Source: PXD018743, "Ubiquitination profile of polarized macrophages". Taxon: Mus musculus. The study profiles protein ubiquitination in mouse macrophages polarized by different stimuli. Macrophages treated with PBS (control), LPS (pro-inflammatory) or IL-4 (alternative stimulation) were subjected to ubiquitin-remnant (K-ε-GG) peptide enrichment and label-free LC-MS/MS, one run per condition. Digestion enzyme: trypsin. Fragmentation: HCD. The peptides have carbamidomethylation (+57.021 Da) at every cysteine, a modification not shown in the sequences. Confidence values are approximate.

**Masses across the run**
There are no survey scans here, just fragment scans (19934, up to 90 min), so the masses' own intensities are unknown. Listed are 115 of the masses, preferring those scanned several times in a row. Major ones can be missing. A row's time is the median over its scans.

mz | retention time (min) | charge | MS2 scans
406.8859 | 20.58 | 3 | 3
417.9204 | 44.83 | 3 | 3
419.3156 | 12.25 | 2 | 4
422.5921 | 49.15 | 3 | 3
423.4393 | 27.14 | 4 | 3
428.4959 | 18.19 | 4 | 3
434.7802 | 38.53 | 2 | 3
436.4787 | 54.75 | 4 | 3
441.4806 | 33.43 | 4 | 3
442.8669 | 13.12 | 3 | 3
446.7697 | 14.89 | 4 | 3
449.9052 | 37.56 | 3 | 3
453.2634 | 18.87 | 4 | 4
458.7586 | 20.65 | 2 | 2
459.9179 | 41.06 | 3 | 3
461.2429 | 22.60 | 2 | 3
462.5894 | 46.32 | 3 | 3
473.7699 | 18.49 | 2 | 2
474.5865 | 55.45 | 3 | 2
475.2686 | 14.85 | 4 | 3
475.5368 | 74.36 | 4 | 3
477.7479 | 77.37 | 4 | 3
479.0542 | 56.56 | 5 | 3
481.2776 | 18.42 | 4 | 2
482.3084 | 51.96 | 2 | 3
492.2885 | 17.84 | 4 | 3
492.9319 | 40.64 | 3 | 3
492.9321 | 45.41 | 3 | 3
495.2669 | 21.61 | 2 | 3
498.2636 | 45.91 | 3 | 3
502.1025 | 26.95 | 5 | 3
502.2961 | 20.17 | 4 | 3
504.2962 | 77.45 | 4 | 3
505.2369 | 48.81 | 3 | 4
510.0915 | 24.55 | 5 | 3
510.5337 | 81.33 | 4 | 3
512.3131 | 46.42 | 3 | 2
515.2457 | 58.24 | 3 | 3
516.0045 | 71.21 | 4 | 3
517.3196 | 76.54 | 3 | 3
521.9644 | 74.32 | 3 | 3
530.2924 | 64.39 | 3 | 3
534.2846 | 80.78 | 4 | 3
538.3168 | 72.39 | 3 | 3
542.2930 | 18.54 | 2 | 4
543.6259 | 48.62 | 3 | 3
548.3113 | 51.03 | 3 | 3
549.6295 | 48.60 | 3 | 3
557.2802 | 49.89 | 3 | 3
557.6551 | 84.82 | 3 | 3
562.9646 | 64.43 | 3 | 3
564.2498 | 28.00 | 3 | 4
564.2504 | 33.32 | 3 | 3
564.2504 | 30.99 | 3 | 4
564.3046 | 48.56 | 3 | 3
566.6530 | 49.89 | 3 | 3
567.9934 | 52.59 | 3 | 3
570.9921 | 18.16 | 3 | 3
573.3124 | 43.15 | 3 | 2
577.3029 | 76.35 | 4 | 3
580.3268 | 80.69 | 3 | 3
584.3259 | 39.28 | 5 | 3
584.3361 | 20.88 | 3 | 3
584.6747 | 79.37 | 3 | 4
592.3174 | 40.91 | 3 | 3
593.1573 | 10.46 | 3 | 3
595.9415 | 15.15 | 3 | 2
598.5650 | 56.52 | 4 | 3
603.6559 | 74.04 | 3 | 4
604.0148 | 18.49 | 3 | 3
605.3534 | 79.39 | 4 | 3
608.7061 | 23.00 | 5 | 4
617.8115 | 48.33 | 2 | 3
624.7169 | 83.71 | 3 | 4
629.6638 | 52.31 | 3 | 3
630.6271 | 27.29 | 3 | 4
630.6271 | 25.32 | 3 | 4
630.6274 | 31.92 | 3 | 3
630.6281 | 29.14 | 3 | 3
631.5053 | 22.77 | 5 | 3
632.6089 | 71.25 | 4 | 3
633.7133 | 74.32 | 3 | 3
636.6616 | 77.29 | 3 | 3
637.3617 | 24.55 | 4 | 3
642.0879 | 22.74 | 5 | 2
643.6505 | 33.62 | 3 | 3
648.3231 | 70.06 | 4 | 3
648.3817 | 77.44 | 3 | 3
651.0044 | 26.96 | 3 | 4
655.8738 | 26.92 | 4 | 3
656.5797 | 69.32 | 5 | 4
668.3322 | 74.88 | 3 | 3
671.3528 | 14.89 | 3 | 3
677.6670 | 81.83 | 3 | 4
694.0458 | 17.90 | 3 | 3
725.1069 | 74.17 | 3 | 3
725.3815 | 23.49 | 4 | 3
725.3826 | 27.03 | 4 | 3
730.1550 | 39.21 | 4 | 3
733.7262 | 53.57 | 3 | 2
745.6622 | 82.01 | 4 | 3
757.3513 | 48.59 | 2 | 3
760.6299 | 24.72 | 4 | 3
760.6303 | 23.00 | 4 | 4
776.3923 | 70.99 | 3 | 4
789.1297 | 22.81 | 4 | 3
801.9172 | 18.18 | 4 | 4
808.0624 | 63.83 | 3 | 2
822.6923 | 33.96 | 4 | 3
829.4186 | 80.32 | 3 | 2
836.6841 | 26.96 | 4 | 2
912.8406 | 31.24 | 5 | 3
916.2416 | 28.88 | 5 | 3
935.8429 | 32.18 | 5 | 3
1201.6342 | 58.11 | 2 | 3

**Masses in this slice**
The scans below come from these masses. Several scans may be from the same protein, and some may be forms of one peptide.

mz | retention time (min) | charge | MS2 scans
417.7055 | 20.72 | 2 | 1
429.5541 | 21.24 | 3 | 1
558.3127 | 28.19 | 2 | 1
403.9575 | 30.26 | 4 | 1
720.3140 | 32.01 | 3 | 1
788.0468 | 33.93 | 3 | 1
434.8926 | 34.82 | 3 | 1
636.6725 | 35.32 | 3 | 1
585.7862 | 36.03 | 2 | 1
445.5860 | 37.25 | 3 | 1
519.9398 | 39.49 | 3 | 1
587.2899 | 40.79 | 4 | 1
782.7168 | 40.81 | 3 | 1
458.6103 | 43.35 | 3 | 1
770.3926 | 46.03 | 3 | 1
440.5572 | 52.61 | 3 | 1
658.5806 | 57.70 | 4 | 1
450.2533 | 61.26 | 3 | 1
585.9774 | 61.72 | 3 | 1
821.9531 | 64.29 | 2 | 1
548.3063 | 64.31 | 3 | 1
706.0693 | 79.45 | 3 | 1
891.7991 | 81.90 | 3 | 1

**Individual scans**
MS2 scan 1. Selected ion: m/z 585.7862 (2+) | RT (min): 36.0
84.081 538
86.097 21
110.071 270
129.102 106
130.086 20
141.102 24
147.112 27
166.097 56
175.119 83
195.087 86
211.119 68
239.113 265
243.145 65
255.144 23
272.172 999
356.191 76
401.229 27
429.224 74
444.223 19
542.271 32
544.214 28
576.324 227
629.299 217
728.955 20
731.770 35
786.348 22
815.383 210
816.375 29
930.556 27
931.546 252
Fragment assignments: 272.172 [y2], 629.299 [y6], 815.383 [y7], 175.119 [y1], 356.191 [b2], 429.224 [internal K(gg)W], 542.271 [b3], 401.229 [internal K(gg)W-CO], 255.144 [y2-NH3], 444.223 [y4]
Plausible peptides:
* (ac)-AK(gg)WGQGDPR | 99%

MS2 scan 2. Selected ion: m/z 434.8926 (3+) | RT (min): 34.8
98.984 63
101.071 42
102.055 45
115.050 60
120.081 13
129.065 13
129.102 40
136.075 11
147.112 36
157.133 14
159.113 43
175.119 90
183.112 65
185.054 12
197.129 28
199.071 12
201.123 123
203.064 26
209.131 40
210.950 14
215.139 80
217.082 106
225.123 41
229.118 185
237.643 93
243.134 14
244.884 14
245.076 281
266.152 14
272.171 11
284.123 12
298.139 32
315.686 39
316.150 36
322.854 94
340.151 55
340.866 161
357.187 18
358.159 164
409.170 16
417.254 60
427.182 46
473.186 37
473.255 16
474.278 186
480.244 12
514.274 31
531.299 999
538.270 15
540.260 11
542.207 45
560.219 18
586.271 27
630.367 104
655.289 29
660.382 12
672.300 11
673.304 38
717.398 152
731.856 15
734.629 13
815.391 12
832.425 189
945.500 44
Fragment assignments: 531.299 [y4], 245.076 [internal DE], 832.425 [y7], 474.278 [y3], 229.118 [b2], 358.159 [b3], 717.398 [y6], 201.123 [a2], 217.082 [internal DE-CO], 630.367 [y5], 237.643 [y3++], 175.119 [y1], 215.139 [internal EL-CO], 417.254 [y2], 115.050 [internal GG], 340.151 [b3-H2O], 102.055 [imm(E)], 945.500 [y8], 225.123 [internal EL-H2O], 209.131 [y2++], 315.686 [y5++], 673.304 [b6], 473.186 [internal DELD], 316.150 [internal LDS], 298.139 [internal LDS-H2O], 514.274 [y4-NH3], 655.289 [b6-H2O], 586.271 [b5], 203.064 [internal DS], 357.187 [internal GGK(gg)], 473.255 [y8++], 243.134 [internal EL], 266.152 [y4++], 815.391 [y7-NH3], 185.054 [internal DS-H2O]
Plausible peptides:
* IDELDSVGGK(gg)R | 99%

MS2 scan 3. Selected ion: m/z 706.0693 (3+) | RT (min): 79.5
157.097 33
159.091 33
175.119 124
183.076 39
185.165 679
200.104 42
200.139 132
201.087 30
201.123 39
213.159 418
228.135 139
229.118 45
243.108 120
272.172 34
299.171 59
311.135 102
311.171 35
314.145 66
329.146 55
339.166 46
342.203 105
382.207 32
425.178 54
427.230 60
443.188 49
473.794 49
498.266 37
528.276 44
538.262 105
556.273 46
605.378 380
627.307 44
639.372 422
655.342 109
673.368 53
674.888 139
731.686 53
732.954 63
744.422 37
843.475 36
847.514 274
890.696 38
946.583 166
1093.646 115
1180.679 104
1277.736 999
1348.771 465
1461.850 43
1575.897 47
Fragment assignments: 1277.736 [y10], 185.165 [a2], 1348.771 [y11], 639.372 [y10++], 213.159 [b2], 605.378 [y5], 847.514 [y6], 946.583 [y7], 228.135 [internal NI], 674.888 [y11++], 200.139 [internal NI-CO], 175.119 [y1], 243.108 [internal QN], 1093.646 [y8], 655.342 [b6], 342.203 [b3], 1180.679 [y9], 311.135 [internal EAQ-H2O], 314.145 [internal AQN], 427.230 [internal AQNI], 299.171 [internal NIA], 329.146 [internal EAQ], 673.368 [internal PSFVK(gg)], 443.188 [internal EAQN], 473.794 [y7++], 1575.897 [y13], 229.118 [internal VE], 1461.850 [y12], 200.104 [internal AQ], 183.076 [internal EA-H2O], 201.123 [internal VE-CO], 843.475 [y14-H2O++], 201.087 [internal EA]
Plausible peptides:
* LVEAQNIAPSFVK(gg)GFLLR | 99%

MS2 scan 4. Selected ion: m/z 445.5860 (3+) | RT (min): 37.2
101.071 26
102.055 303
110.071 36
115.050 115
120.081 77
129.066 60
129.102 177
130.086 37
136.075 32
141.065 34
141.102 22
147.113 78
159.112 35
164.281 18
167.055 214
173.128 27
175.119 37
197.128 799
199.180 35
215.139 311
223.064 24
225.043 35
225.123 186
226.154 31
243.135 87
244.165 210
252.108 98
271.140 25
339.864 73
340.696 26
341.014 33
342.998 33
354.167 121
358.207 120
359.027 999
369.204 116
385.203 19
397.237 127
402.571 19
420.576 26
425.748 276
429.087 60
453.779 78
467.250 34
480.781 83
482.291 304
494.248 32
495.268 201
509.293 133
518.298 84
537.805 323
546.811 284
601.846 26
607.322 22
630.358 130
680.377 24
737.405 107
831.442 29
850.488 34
Fragment assignments: 537.805 [y8-H2O++], 215.139 [a2], 482.291 [y7++], 102.055 [a1], 546.811 [y8++], 425.748 [y6++], 244.165 [y2], 495.268 [y4], 225.123 [b2-H2O], 129.102 [y1-H2O], 354.167 [b3-H2O], 358.207 [y3], 369.204 [y5++], 737.405 [y5], 252.108 [internal HN], 243.135 [b2], 147.113 [y1], 130.086 [y1-NH3], 110.071 [imm(H)], 850.488 [y6], 467.250 [b4-H2O], 494.248 [internal K(gg)HN], 226.154 [y2-H2O], 402.571 [y9+++]
Plausible peptides:
* ELELLK(gg)HNPK | 99%

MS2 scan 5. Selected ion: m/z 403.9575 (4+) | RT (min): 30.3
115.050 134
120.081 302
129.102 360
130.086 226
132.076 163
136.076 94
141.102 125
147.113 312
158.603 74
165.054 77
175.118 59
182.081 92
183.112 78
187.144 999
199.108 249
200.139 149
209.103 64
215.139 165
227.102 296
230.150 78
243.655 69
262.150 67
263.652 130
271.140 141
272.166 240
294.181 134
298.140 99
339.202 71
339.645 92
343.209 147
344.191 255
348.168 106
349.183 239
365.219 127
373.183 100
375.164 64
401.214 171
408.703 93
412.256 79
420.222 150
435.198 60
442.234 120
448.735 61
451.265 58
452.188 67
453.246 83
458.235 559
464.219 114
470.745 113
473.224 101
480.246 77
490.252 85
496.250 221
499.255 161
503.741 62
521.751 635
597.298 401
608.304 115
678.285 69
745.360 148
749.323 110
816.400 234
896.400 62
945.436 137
Fragment assignments: 521.751 [y9++], 458.235 [b3], 129.102 [y1-H2O], 147.113 [y1], 120.081 [imm(F)], 344.191 [b2], 816.400 [y7], 130.086 [y1-NH3], 745.360 [y6], 945.436 [y8], 294.181 [y2], 365.219 [y3], 608.304 [y5], 464.219 [y8-H2O++], 348.168 [y9+++], 473.224 [y8++], 373.183 [y6++], 298.140 [internal PEA], 408.703 [y7++], 183.112 [y3++], 480.246 [y4], 678.285 [internal PEAHQD], 452.188 [internal AHQD], 435.198 [internal PEAH]
Plausible peptides:
* TK(gg)NIPEAHQDAFK | 99%

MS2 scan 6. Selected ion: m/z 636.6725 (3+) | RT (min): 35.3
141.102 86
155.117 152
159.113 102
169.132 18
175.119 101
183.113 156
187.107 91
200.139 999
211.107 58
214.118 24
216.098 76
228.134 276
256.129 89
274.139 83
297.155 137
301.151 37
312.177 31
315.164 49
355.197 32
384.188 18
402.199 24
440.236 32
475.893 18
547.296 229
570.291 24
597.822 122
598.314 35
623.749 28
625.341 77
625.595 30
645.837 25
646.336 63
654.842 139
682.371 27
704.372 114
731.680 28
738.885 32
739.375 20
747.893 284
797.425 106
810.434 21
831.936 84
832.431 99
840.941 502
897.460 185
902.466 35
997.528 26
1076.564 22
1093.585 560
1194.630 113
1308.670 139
Fragment assignments: 200.139 [a2], 1093.585 [y8], 840.941 [y14++], 747.893 [y12++], 228.134 [b2], 547.296 [y8++], 897.460 [y6], 654.842 [y10++], 1308.670 [y10], 297.155 [b3-H2O], 597.822 [y9++], 704.372 [y11++], 1194.630 [y9], 797.425 [y13++], 159.113 [internal SV-CO], 175.119 [y1], 832.431 [y14-NH3++], 187.107 [internal SV], 256.129 [internal SVS-H2O], 831.936 [y14-H2O++], 274.139 [internal SVS], 216.098 [internal NT], 646.336 [y10-NH3++], 211.107 [b2-NH3], 315.164 [b3], 301.151 [internal SVN], 738.885 [y12-H2O++], 440.236 [y3], 312.177 [y2], 682.371 [y4], 645.837 [y10-H2O++], 402.199 [internal SVNT], 214.118 [internal VN], 1076.564 [y8-NH3], 810.434 [y5], 739.375 [y12-NH3++]
Plausible peptides:
* NISVSVNTPVSQK(gg)QHR | 99%

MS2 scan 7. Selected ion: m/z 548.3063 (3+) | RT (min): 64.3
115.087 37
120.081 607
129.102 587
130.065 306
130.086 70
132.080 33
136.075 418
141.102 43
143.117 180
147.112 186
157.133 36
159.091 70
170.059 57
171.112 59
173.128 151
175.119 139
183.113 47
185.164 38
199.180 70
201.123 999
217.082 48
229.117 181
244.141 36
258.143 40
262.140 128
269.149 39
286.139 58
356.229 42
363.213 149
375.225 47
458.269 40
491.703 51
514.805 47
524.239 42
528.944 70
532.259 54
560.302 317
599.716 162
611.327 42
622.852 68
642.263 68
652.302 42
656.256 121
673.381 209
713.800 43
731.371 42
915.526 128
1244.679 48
Fragment assignments: 201.123 [a2], 129.102 [y1-H2O], 560.302 [y5], 673.381 [y6], 147.112 [y1], 229.117 [b2], 262.140 [y2], 915.526 [y7], 130.086 [y1-NH3], 622.852 [y10++], 286.139 [b3], 1244.679 [y10], 375.225 [y3], 514.805 [y8++], 258.143 [a3], 458.269 [y7++]
Plausible peptides:
* DLGLSELK(gg)IGQIDK | 99%

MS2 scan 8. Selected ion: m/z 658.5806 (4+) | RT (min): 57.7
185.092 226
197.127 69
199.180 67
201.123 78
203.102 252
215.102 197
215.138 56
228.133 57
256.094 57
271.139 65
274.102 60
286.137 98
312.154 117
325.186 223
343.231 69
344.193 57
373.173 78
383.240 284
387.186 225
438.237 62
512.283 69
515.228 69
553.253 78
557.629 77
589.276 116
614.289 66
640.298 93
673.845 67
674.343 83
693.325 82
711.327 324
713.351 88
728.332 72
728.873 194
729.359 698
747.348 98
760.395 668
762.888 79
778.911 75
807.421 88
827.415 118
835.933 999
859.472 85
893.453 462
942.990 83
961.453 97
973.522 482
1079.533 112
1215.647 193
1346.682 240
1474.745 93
Fragment assignments: 835.933 [y13++], 729.359 [y11-NH3++], 760.395 [y6], 973.522 [y8], 893.453 [y14++], 383.240 [y3], 203.102 [b2], 1346.682 [y10], 185.092 [b2-H2O], 387.186 [internal TGLD], 325.186 [internal PVQ], 215.102 [internal VD], 728.873 [y11-H2O++], 1215.647 [y9], 827.415 [y13-NH3++], 312.154 [internal VDP], 589.276 [b6], 1079.533 [y18++], 286.137 [b3-H2O], 747.348 [b8], 961.453 [b10], 1474.745 [y11], 859.472 [y7], 674.343 [y10++ 13C], 942.990 [y15++], 201.123 [internal VT], 373.173 [internal GLDS], 557.629 [y13+++], 778.911 [y12-NH3++], 512.283 [y4], 515.228 [internal TFEH], 197.127 [internal PV], 673.845 [y10++], 274.102 [internal DSA], 256.094 [internal DSA-H2O], 228.133 [internal VQ]
Plausible peptides:
* TTTGLDSAVDPVQMK(gg)NVTFEHVK | 99%

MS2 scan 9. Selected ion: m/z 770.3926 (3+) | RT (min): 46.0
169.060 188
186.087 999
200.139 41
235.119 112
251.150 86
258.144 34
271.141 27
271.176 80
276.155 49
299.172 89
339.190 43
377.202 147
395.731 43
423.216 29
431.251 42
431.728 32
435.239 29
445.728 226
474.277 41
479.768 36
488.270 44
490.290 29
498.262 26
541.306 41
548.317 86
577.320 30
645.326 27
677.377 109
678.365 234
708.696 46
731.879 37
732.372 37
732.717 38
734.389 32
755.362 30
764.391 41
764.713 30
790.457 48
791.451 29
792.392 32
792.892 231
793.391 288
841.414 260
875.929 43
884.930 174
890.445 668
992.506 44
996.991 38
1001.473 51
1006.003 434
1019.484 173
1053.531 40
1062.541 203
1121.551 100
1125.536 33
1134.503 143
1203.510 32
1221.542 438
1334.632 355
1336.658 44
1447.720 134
Fragment assignments: 186.087 [b2], 890.445 [y8], 1221.542 [y11], 1006.003 [y17++], 1334.632 [y12], 793.391 [y7], 841.414 [y15++], 678.365 [y6], 792.892 [y14++], 445.728 [y8++], 1062.541 [y18++], 169.060 [b2-NH3], 884.930 [y16++], 1019.484 [y9], 377.202 [y3], 1134.503 [y10], 1447.720 [y13], 235.119 [internal PH], 299.172 [b3], 548.317 [internal PHLLS], 251.150 [internal HL], 271.176 [a3], 1001.473 [y9-H2O], 276.155 [y2], 708.696 [y18+++], 488.270 [b8++], 875.929 [y16-H2O++], 541.306 [b4], 764.391 [precursor-H2O+++], 1053.531 [y18-H2O++], 996.991 [y17-H2O++], 258.144 [y2-H2O], 431.728 [b7++], 764.713 [precursor-NH3+++], 577.320 [y5], 490.290 [y4], 423.216 [b7-NH3++]
Plausible peptides:
* ANIK(gg)SPHLLSDEPDTSLTEK | 99%

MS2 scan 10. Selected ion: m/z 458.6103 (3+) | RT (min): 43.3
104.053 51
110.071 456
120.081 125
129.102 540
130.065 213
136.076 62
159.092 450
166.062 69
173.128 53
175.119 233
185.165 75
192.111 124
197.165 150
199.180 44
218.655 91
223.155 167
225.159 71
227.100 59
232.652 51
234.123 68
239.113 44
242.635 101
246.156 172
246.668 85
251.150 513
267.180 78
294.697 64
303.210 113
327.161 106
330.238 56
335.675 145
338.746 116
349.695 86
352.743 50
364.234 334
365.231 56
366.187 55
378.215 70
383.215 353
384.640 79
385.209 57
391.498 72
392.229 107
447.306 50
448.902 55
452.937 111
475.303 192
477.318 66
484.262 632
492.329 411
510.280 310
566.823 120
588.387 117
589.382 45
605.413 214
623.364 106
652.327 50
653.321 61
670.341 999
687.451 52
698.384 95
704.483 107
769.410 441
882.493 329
Fragment assignments: 670.341 [y5], 484.262 [y4], 251.150 [internal LH], 110.071 [imm(H)], 159.092 [imm(W)], 769.410 [y6], 492.329 [b4], 383.215 [y3], 364.234 [internal LLH], 882.493 [y7], 510.280 [y8++], 175.119 [y1], 605.413 [b5], 475.303 [b4-NH3], 246.156 [y2], 223.155 [internal LH-CO], 335.675 [y5++], 192.111 [y3++], 566.823 [y9++], 588.387 [b5-NH3], 303.210 [b5++], 452.937 [precursor-NH3+++], 704.483 [b6], 327.161 [y5-NH3++], 623.364 [y10++], 242.635 [y4++], 246.668 [b4++], 225.159 [b2-NH3], 378.215 [y9+++], 234.123 [y4-NH3++], 477.318 [internal LLHL], 294.697 [b5-NH3++], 653.321 [y5-NH3], 385.209 [y6++], 366.187 [y3-NH3], 687.451 [b6-NH3], 652.327 [y5-H2O], 352.743 [b6++], 239.113 [internal TH]
Plausible peptides:
* KLLHLVWTHAR | 99%

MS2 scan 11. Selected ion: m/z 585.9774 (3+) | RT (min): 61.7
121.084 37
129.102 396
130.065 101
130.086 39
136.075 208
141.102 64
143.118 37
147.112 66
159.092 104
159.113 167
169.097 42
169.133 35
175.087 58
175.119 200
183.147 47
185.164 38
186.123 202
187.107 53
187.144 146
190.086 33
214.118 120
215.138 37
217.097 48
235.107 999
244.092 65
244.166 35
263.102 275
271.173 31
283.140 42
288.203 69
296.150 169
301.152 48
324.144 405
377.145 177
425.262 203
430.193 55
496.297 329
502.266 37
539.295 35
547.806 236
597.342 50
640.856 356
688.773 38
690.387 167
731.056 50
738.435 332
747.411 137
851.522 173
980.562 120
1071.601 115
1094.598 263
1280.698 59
Fragment assignments: 235.107 [a2], 640.856 [y10++], 738.435 [y5], 496.297 [y4], 263.102 [b2], 1094.598 [y8], 547.806 [y8++], 425.262 [y3], 186.123 [internal NV-CO], 175.119 [y1], 377.145 [b3], 851.522 [y6], 159.113 [internal VS-CO], 690.387 [y11++], 747.411 [y12++], 980.562 [y7], 214.118 [internal NV], 288.203 [y2], 244.092 [internal NE], 1280.698 [y10], 430.193 [internal SVNE], 187.107 [internal VS], 597.342 [y9++], 301.152 [internal NVS], 283.140 [internal NVS-H2O], 169.097 [internal VS-H2O], 539.295 [y8-NH3++], 271.173 [y2-NH3]
Plausible peptides:
* DFNVSVNEIK(gg)AHLR | 99%

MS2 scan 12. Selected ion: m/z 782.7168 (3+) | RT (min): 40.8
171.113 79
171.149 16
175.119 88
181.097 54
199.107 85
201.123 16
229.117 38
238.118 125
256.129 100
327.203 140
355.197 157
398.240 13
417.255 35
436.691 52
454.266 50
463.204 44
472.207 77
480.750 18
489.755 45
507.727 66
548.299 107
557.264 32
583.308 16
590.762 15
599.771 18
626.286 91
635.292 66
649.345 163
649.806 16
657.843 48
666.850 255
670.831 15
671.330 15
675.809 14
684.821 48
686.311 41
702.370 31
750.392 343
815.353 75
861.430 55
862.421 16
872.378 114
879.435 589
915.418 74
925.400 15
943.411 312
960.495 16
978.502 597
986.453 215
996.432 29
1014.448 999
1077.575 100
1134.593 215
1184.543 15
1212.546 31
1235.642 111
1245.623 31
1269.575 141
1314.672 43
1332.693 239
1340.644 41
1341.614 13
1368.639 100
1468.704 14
Fragment assignments: 1014.448 [b10], 978.502 [y7], 879.435 [y6], 750.392 [y5], 943.411 [b9], 666.850 [y11++], 1332.693 [y11], 986.453 [a10], 1134.593 [y9], 649.345 [y4], 355.197 [internal PTGV], 1269.575 [b13], 238.118 [internal PTG-H2O], 872.378 [b8], 1235.642 [y10], 548.299 [y3], 1368.639 [b14], 1077.575 [y8], 256.129 [internal PTG], 626.286 [b13-H2O++], 175.119 [y1], 199.107 [internal PT], 171.113 [internal PT-CO], 472.207 [b9++], 815.353 [b7], 915.418 [a9], 635.292 [b13++], 507.727 [b10++], 861.430 [y6-H2O], 181.097 [internal PT-H2O], 436.691 [b8++], 454.266 [internal PTGVV], 684.821 [b14++], 657.843 [y11-H2O++], 489.755 [y7++], 463.204 [b9-H2O++], 1314.672 [y11-H2O], 1340.644 [a14], 686.311 [b6], 229.117 [internal VE], 417.255 [y2], 557.264 [b5], 1212.546 [b12], 702.370 [y12++], 996.432 [b10-H2O], 480.750 [y7-H2O++], 960.495 [y7-H2O], 201.123 [internal VE-CO], 583.308 [internal PTGVVE], 925.400 [b9-H2O]
Plausible peptides:
* GVRDEEEGAAPTGVVETTMK(gg)R | 99%

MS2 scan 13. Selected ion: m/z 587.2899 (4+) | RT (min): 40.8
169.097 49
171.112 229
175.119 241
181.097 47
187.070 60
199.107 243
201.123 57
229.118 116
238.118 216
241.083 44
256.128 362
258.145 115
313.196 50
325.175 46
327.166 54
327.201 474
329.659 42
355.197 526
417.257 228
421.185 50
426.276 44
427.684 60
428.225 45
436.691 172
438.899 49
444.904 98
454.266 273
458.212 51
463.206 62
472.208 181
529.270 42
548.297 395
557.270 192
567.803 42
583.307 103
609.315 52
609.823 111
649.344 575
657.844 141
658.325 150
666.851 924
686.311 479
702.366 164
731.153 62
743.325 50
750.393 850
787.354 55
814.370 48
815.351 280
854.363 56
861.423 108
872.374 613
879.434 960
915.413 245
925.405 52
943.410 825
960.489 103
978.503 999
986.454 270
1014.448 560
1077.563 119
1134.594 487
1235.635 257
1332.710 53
Same neutral mass as scan 12, in a different charge state and at about the same time. Shared peaks include scan 12's y5, y6, y7, y8, y9, y10, y11++ and y12++.
Fragment assignments: 978.503 [y7], 879.434 [y6], 666.851 [y11++], 750.393 [y5], 943.410 [b9], 872.374 [b8], 649.344 [y4], 1014.448 [b10], 355.197 [internal PTGV], 1134.594 [y9], 686.311 [b6], 548.297 [y3], 256.128 [internal PTG], 815.351 [b7], 454.266 [internal PTGVV], 986.454 [a10], 1235.635 [y10], 915.413 [a9], 199.107 [internal PT], 175.119 [y1], 171.112 [internal PT-CO], 417.257 [y2], 238.118 [internal PTG-H2O], 557.270 [b5], 472.208 [b9++], 436.691 [b8++], 702.366 [y12++], 657.844 [y11-H2O++], 1077.563 [y8], 229.118 [internal VE], 258.145 [internal TGV], 861.423 [y6-H2O], 960.489 [y7-H2O], 583.307 [internal PTGVVE], 444.904 [y11+++], 463.206 [b9-H2O++], 427.684 [b8-H2O++], 187.070 [internal EG], 201.123 [internal VE-CO], 854.363 [b8-H2O], 787.354 [a7], 327.166 [internal APTG], 609.315 [y10-H2O++], 925.405 [b9-H2O], 313.196 [b3], 169.097 [internal AP], 181.097 [internal PT-H2O], 325.175 [y4++], 428.225 [b4], 529.270 [a5], 567.803 [y9++]
Plausible peptides:
* GVRDEEEGAAPTGVVETTMK(gg)R | 99%

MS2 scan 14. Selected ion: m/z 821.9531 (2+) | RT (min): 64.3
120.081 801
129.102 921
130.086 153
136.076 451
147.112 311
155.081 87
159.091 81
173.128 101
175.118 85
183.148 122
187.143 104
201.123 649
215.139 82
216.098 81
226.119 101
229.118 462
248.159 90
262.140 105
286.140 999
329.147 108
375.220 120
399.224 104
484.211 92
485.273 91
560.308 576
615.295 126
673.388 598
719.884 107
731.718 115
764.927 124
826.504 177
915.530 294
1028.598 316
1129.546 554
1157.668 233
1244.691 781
The same neutral mass as scan 7, in a different charge state and at about the same time. The peaks in common include that scan's b3, y1, y2, y3, y5, y6, y7 and y10.
Fragment assignments: 286.140 [b3], 129.102 [y1-H2O], 1244.691 [y10], 201.123 [a2], 673.388 [y6], 560.308 [y5], 229.118 [b2], 1028.598 [y8], 147.112 [y1], 915.530 [y7], 1157.668 [y9], 130.086 [y1-NH3], 615.295 [b6], 375.220 [y3], 262.140 [y2], 399.224 [b4], 485.273 [y4-H2O]
Plausible peptides:
* DLGLSELK(gg)IGQIDK | 99%

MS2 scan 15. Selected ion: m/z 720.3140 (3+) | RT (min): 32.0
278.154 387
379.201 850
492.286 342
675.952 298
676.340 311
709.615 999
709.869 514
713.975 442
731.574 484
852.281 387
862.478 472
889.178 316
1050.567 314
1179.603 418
Fragment assignments: 379.201 [y3], 862.478 [y6], 1179.603 [y9], 852.281 [b7], 278.154 [y2], 492.286 [y4], 1050.567 [y8]
Plausible peptides:
* CSGCHSYQESTK(gg)QLTMK | 90%

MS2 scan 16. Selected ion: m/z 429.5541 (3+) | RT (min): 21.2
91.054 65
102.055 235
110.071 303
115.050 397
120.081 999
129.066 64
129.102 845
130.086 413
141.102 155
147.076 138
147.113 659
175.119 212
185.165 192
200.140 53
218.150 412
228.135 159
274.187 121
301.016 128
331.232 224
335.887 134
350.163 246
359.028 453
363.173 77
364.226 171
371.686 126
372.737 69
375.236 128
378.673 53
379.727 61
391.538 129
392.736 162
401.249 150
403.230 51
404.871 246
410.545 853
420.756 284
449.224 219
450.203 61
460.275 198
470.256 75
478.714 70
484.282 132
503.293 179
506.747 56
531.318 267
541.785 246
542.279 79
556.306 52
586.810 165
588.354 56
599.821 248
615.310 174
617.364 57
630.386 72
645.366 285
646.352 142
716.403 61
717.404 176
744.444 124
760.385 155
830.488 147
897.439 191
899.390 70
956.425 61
Fragment assignments: 120.081 [imm(F)], 129.102 [y1-H2O], 147.113 [y1], 130.086 [y1-NH3], 218.150 [y2], 110.071 [imm(H)], 531.318 [y5], 102.055 [imm(E)], 331.232 [y3], 449.224 [y8++], 460.275 [y4], 897.439 [y8], 760.385 [y7], 371.686 [y7-H2O++], 478.714 [b7++], 956.425 [b7], 200.140 [y2-H2O], 378.673 [b5++]
Plausible peptides:
* FK(gg)HNDAELAK | 99%

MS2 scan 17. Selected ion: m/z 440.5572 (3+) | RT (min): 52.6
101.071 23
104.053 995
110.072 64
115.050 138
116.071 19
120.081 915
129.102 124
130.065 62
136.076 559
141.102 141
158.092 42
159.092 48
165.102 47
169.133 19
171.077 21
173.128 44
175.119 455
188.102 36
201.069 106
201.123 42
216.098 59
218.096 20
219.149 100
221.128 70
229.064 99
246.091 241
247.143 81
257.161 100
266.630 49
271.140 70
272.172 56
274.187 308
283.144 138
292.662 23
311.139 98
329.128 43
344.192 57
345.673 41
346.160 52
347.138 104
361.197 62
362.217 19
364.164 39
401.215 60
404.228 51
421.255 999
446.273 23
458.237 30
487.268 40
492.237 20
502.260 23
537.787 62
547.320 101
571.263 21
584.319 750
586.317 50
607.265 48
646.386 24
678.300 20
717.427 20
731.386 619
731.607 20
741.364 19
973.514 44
Fragment assignments: 421.255 [y3], 104.053 [imm(M)], 120.081 [imm(F)], 584.319 [y4], 731.386 [y5], 136.076 [imm(Y)], 175.119 [y1], 274.187 [y2], 246.091 [b2], 283.144 [internal FY-CO], 347.138 [b3], 219.149 [internal FV-CO], 257.161 [y2-NH3], 229.064 [b2-NH3], 311.139 [internal FY], 247.143 [internal FV], 537.787 [y7++], 216.098 [internal NT], 344.192 [internal TK(gg)], 404.228 [y3-NH3], 329.128 [b3-H2O], 158.092 [y1-NH3], 487.268 [y6++], 188.102 [internal NT-CO], 458.237 [internal NTK(gg)], 292.662 [y4++], 571.263 [b4-H2O], 218.096 [a2]
Plausible peptides:
* MNTK(gg)FYFVR | 99%

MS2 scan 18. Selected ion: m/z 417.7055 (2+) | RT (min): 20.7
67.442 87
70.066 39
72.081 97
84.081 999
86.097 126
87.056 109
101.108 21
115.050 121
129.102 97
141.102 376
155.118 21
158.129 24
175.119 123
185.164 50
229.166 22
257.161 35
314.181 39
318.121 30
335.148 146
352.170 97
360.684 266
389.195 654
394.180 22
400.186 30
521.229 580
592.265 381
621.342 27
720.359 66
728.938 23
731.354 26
Fragment assignments: none made
Plausible peptides: unidentified

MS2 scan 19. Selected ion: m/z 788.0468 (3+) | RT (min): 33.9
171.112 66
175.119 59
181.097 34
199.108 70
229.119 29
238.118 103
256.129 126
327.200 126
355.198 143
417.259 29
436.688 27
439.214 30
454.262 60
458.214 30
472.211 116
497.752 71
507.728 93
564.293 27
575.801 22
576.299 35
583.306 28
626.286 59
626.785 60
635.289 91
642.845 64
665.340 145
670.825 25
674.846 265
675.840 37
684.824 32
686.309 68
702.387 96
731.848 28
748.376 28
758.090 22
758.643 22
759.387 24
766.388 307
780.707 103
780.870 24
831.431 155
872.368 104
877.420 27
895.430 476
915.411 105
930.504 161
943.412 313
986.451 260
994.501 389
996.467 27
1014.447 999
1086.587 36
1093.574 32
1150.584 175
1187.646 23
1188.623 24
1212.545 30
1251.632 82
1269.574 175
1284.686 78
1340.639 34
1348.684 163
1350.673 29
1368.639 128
Compared with scan 13, the neutral mass is about 15.99 Da heavier. Shared peaks include scan 13's b6, b8, b8++, b9, b9++, b10, y1 and y2. Moved by the same mass: scan 13's y3 to 564.293, y4 to 665.340, y5 to 766.388, y6 to 895.430, y7 to 994.501.
Fragment assignments: 1014.447 [b10], 895.430 [y6], 994.501 [y7], 943.412 [b9], 766.388 [y5], 674.846 [y11++], 986.451 [a10], 1269.574 [b13], 1150.584 [y9], 1348.684 [y11], 930.504 [y7-CH4SO], 831.431 [y6-CH4SO], 665.340 [y4], 355.198 [internal PTGV], 1368.639 [b14], 256.129 [internal PTG], 472.211 [b9++], 915.411 [a9], 872.368 [b8], 238.118 [internal PTG-H2O], 702.387 [y5-CH4SO], 507.728 [b10++], 635.289 [b13++], 1251.632 [y10], 1284.686 [y11-CH4SO], 497.752 [y7++], 199.108 [internal PT], 686.309 [b6], 171.112 [internal PT-CO], 642.845 [y11-CH4SO++], 626.785 [b13-NH3++], 626.286 [b13-H2O++], 175.119 [y1], 1086.587 [y9-CH4SO], 1340.639 [a14], 181.097 [internal PT-H2O], 684.824 [b14++], 1093.574 [y8], 439.214 [y6-H2O++], 1212.545 [b12], 229.119 [internal VE], 417.259 [y2], 583.306 [internal PTGVVE], 748.376 [y5-H2O], 877.420 [y6-H2O], 436.688 [b8++], 564.293 [y3], 1187.646 [y10-CH4SO], 575.801 [y9++]
Plausible peptides:
* GVRDEEEGAAPTGVVETTM(ox)K(gg)R | 99%

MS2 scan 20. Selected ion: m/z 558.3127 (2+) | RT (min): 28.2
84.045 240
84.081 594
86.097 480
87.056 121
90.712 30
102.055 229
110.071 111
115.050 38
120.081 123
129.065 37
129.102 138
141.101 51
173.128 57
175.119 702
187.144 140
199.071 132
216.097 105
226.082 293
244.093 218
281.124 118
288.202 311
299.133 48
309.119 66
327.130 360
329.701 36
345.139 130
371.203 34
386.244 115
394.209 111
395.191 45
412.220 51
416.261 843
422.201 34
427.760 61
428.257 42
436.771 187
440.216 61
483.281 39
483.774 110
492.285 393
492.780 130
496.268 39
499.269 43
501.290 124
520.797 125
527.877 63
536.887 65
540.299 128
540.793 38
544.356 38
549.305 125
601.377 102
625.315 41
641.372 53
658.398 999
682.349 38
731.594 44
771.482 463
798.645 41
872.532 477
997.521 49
Fragment assignments: 658.398 [y4], 416.261 [y3], 175.119 [y1], 86.097 [imm(L/I)], 872.532 [y6], 771.482 [y5], 327.130 [b3-H2O], 288.202 [y2], 226.082 [b2-H2O], 84.045 [imm(E-H2O)], 102.055 [a1], 244.093 [b2], 436.771 [y6++], 345.139 [b3], 549.305 [precursor-H2O++], 87.056 [imm(N)], 386.244 [y5++], 216.097 [a2], 440.216 [b4-H2O], 427.760 [y6-H2O++], 641.372 [y4-NH3], 428.257 [y6-NH3++], 682.349 [b5-H2O], 329.701 [y4++], 371.203 [internal K(gg)Q]
Plausible peptides:
* ENTLK(gg)QIR | 99%

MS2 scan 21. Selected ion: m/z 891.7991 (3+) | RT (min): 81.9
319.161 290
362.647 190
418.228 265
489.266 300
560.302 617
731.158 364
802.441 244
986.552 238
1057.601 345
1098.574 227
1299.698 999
Fragment assignments: 1299.698 [y12], 560.302 [y6], 1057.601 [y10], 489.266 [y5], 319.161 [y3], 418.228 [y4], 802.441 [y7], 986.552 [y9]
Plausible peptides:
* GTVGFSGAELENLVNQAALK(gg)AAVDGK | 90%

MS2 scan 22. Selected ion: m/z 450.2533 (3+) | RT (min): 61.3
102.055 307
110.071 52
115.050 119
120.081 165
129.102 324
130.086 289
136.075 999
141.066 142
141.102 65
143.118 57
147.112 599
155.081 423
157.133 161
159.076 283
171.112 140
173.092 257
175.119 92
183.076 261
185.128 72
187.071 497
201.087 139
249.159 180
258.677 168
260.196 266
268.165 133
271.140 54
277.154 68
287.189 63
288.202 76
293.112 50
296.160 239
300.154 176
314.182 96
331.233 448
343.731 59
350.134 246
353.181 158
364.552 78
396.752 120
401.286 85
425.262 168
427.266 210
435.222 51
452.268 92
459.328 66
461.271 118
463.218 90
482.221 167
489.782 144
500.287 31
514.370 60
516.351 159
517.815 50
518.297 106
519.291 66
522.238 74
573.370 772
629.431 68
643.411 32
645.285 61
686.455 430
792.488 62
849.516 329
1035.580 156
Fragment assignments: 136.075 [imm(Y)], 573.370 [y4], 147.112 [y1], 187.071 [internal GE], 331.233 [y3], 686.455 [y5], 849.516 [y6], 129.102 [y1-H2O], 102.055 [a1], 130.086 [y1-NH3], 159.076 [internal GE-CO], 260.196 [y2], 183.076 [b2-H2O], 173.092 [a2], 350.134 [internal GEY], 296.160 [b3-H2O], 427.266 [internal LK(gg)A], 249.159 [internal YL-CO], 300.154 [internal LGE], 425.262 [y6++], 482.221 [b5-H2O], 157.133 [internal AL-CO], 353.181 [b4-H2O], 1035.580 [y8], 489.782 [y7++], 171.112 [internal LG], 201.087 [b2], 518.297 [y8++], 314.182 [internal K(gg)A], 463.218 [internal LGEY], 185.128 [internal AL], 277.154 [internal YL], 519.291 [internal YLK(gg)], 287.189 [y4++], 645.285 [b6-H2O], 343.731 [y5++], 143.118 [internal LG-CO], 293.112 [internal EY]
Plausible peptides:
* EALGEYLK(gg)ALK | 99%

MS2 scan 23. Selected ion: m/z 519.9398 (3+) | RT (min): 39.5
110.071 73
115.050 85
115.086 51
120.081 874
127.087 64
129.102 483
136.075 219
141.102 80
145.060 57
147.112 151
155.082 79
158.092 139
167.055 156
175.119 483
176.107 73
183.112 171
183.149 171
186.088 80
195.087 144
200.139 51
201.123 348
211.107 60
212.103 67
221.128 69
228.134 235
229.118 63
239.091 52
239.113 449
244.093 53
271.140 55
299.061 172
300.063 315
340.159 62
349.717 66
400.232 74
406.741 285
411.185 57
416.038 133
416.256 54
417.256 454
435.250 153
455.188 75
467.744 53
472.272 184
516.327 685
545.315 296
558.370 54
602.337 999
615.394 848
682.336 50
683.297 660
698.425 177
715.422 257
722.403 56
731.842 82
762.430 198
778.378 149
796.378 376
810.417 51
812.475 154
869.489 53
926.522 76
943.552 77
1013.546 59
Fragment assignments: 615.394 [y4], 516.327 [y3], 683.297 [b6], 175.119 [y1], 417.256 [y2], 239.113 [b2], 796.378 [b7], 762.430 [y5], 698.425 [y5-CH4SO], 778.378 [b7-H2O], 158.092 [y1-NH3], 455.188 [b4], 400.232 [y2-NH3], 110.071 [imm(H)], 340.159 [b3]
Plausible peptides:
* THTDLDLM(ox)VVK(gg)R | 99%

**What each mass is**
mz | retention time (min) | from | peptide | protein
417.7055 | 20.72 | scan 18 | unknown | -
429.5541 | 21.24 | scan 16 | FK(gg)HNDAELAK | RIKEN cDNA 9930111J21 gene 1 (Q5SVP0)
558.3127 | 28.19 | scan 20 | ENTLK(gg)QIR | RIKEN cDNA 9930111J21 gene 1 (Q5SVP0)
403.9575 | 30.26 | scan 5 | TK(gg)NIPEAHQDAFK | Yme1l1
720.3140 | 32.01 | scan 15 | CSGCHSYQESTK(gg)QLTMK | Usp22
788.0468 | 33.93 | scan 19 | GVRDEEEGAAPTGVVETTM(ox)K(gg)R | RIKEN cDNA 9930111J21 gene 1 (Q5SVP0)
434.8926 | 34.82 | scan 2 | IDELDSVGGK(gg)R | Yme1l1
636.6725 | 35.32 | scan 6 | NISVSVNTPVSQK(gg)QHR | Yme1l1
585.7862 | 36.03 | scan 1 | (ac)-AK(gg)WGQGDPR | Ahsa2
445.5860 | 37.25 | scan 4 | ELELLK(gg)HNPK | Usp22
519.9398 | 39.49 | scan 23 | THTDLDLM(ox)VVK(gg)R | RIKEN cDNA 9930111J21 gene 1 (Q5SVP0)
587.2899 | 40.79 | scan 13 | GVRDEEEGAAPTGVVETTMK(gg)R | RIKEN cDNA 9930111J21 gene 1 (Q5SVP0)
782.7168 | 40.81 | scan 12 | GVRDEEEGAAPTGVVETTMK(gg)R | RIKEN cDNA 9930111J21 gene 1 (Q5SVP0)
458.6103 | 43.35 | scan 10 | KLLHLVWTHAR | Usp22
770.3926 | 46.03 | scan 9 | ANIK(gg)SPHLLSDEPDTSLTEK | RIKEN cDNA 9930111J21 gene 1 (Q5SVP0)
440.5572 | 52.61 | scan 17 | MNTK(gg)FYFVR | RIKEN cDNA 9930111J21 gene 1 (Q5SVP0)
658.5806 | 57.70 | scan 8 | TTTGLDSAVDPVQMK(gg)NVTFEHVK | Yme1l1
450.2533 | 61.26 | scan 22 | EALGEYLK(gg)ALK | Ahsa2
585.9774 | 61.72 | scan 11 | DFNVSVNEIK(gg)AHLR | RIKEN cDNA 9930111J21 gene 1 (Q5SVP0)
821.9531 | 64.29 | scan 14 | DLGLSELK(gg)IGQIDK | Yme1l1
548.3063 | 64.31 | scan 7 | DLGLSELK(gg)IGQIDK | Yme1l1
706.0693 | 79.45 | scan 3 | LVEAQNIAPSFVK(gg)GFLLR | Yme1l1
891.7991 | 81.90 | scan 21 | GTVGFSGAELENLVNQAALK(gg)AAVDGK | Yme1l1

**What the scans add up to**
- Scans 1 and 22: 2 peptides of Activator of 90 kDa heat shock protein ATPase homolog 2 (Ahsa2, Q8N9S3). These scans cover residues 2-10 and 146-156 of its 331 residues.
- Scans 2, 3, 5, 6, 7, 8, 14 and 21: 7 peptides of ATP-dependent zinc metalloprotease YME1L1 (Yme1l1, O88967). These scans cover residues 28-43, 62-75, 167-184, 199-211, 262-284, 379-389 and 479-504 of its 715 residues.
- Scans 4, 10 and 15: 3 peptides of Ubiquitin carboxyl-terminal hydrolase 22 (Usp22, Q5DU02). These scans cover residues 154-163, 243-253 and 383-399 of its 525 residues.
- Scans 9, 11, 12, 13, 16, 17, 19, 20 and 23: 7 peptides of RIKEN cDNA 9930111J21 gene 1 (9930111J21Rik1, Q5SVP0). These scans cover residues 162-171, 185-196, 205-212, 344-363, 503-523, 586-594 and 744-757 of its 844 residues.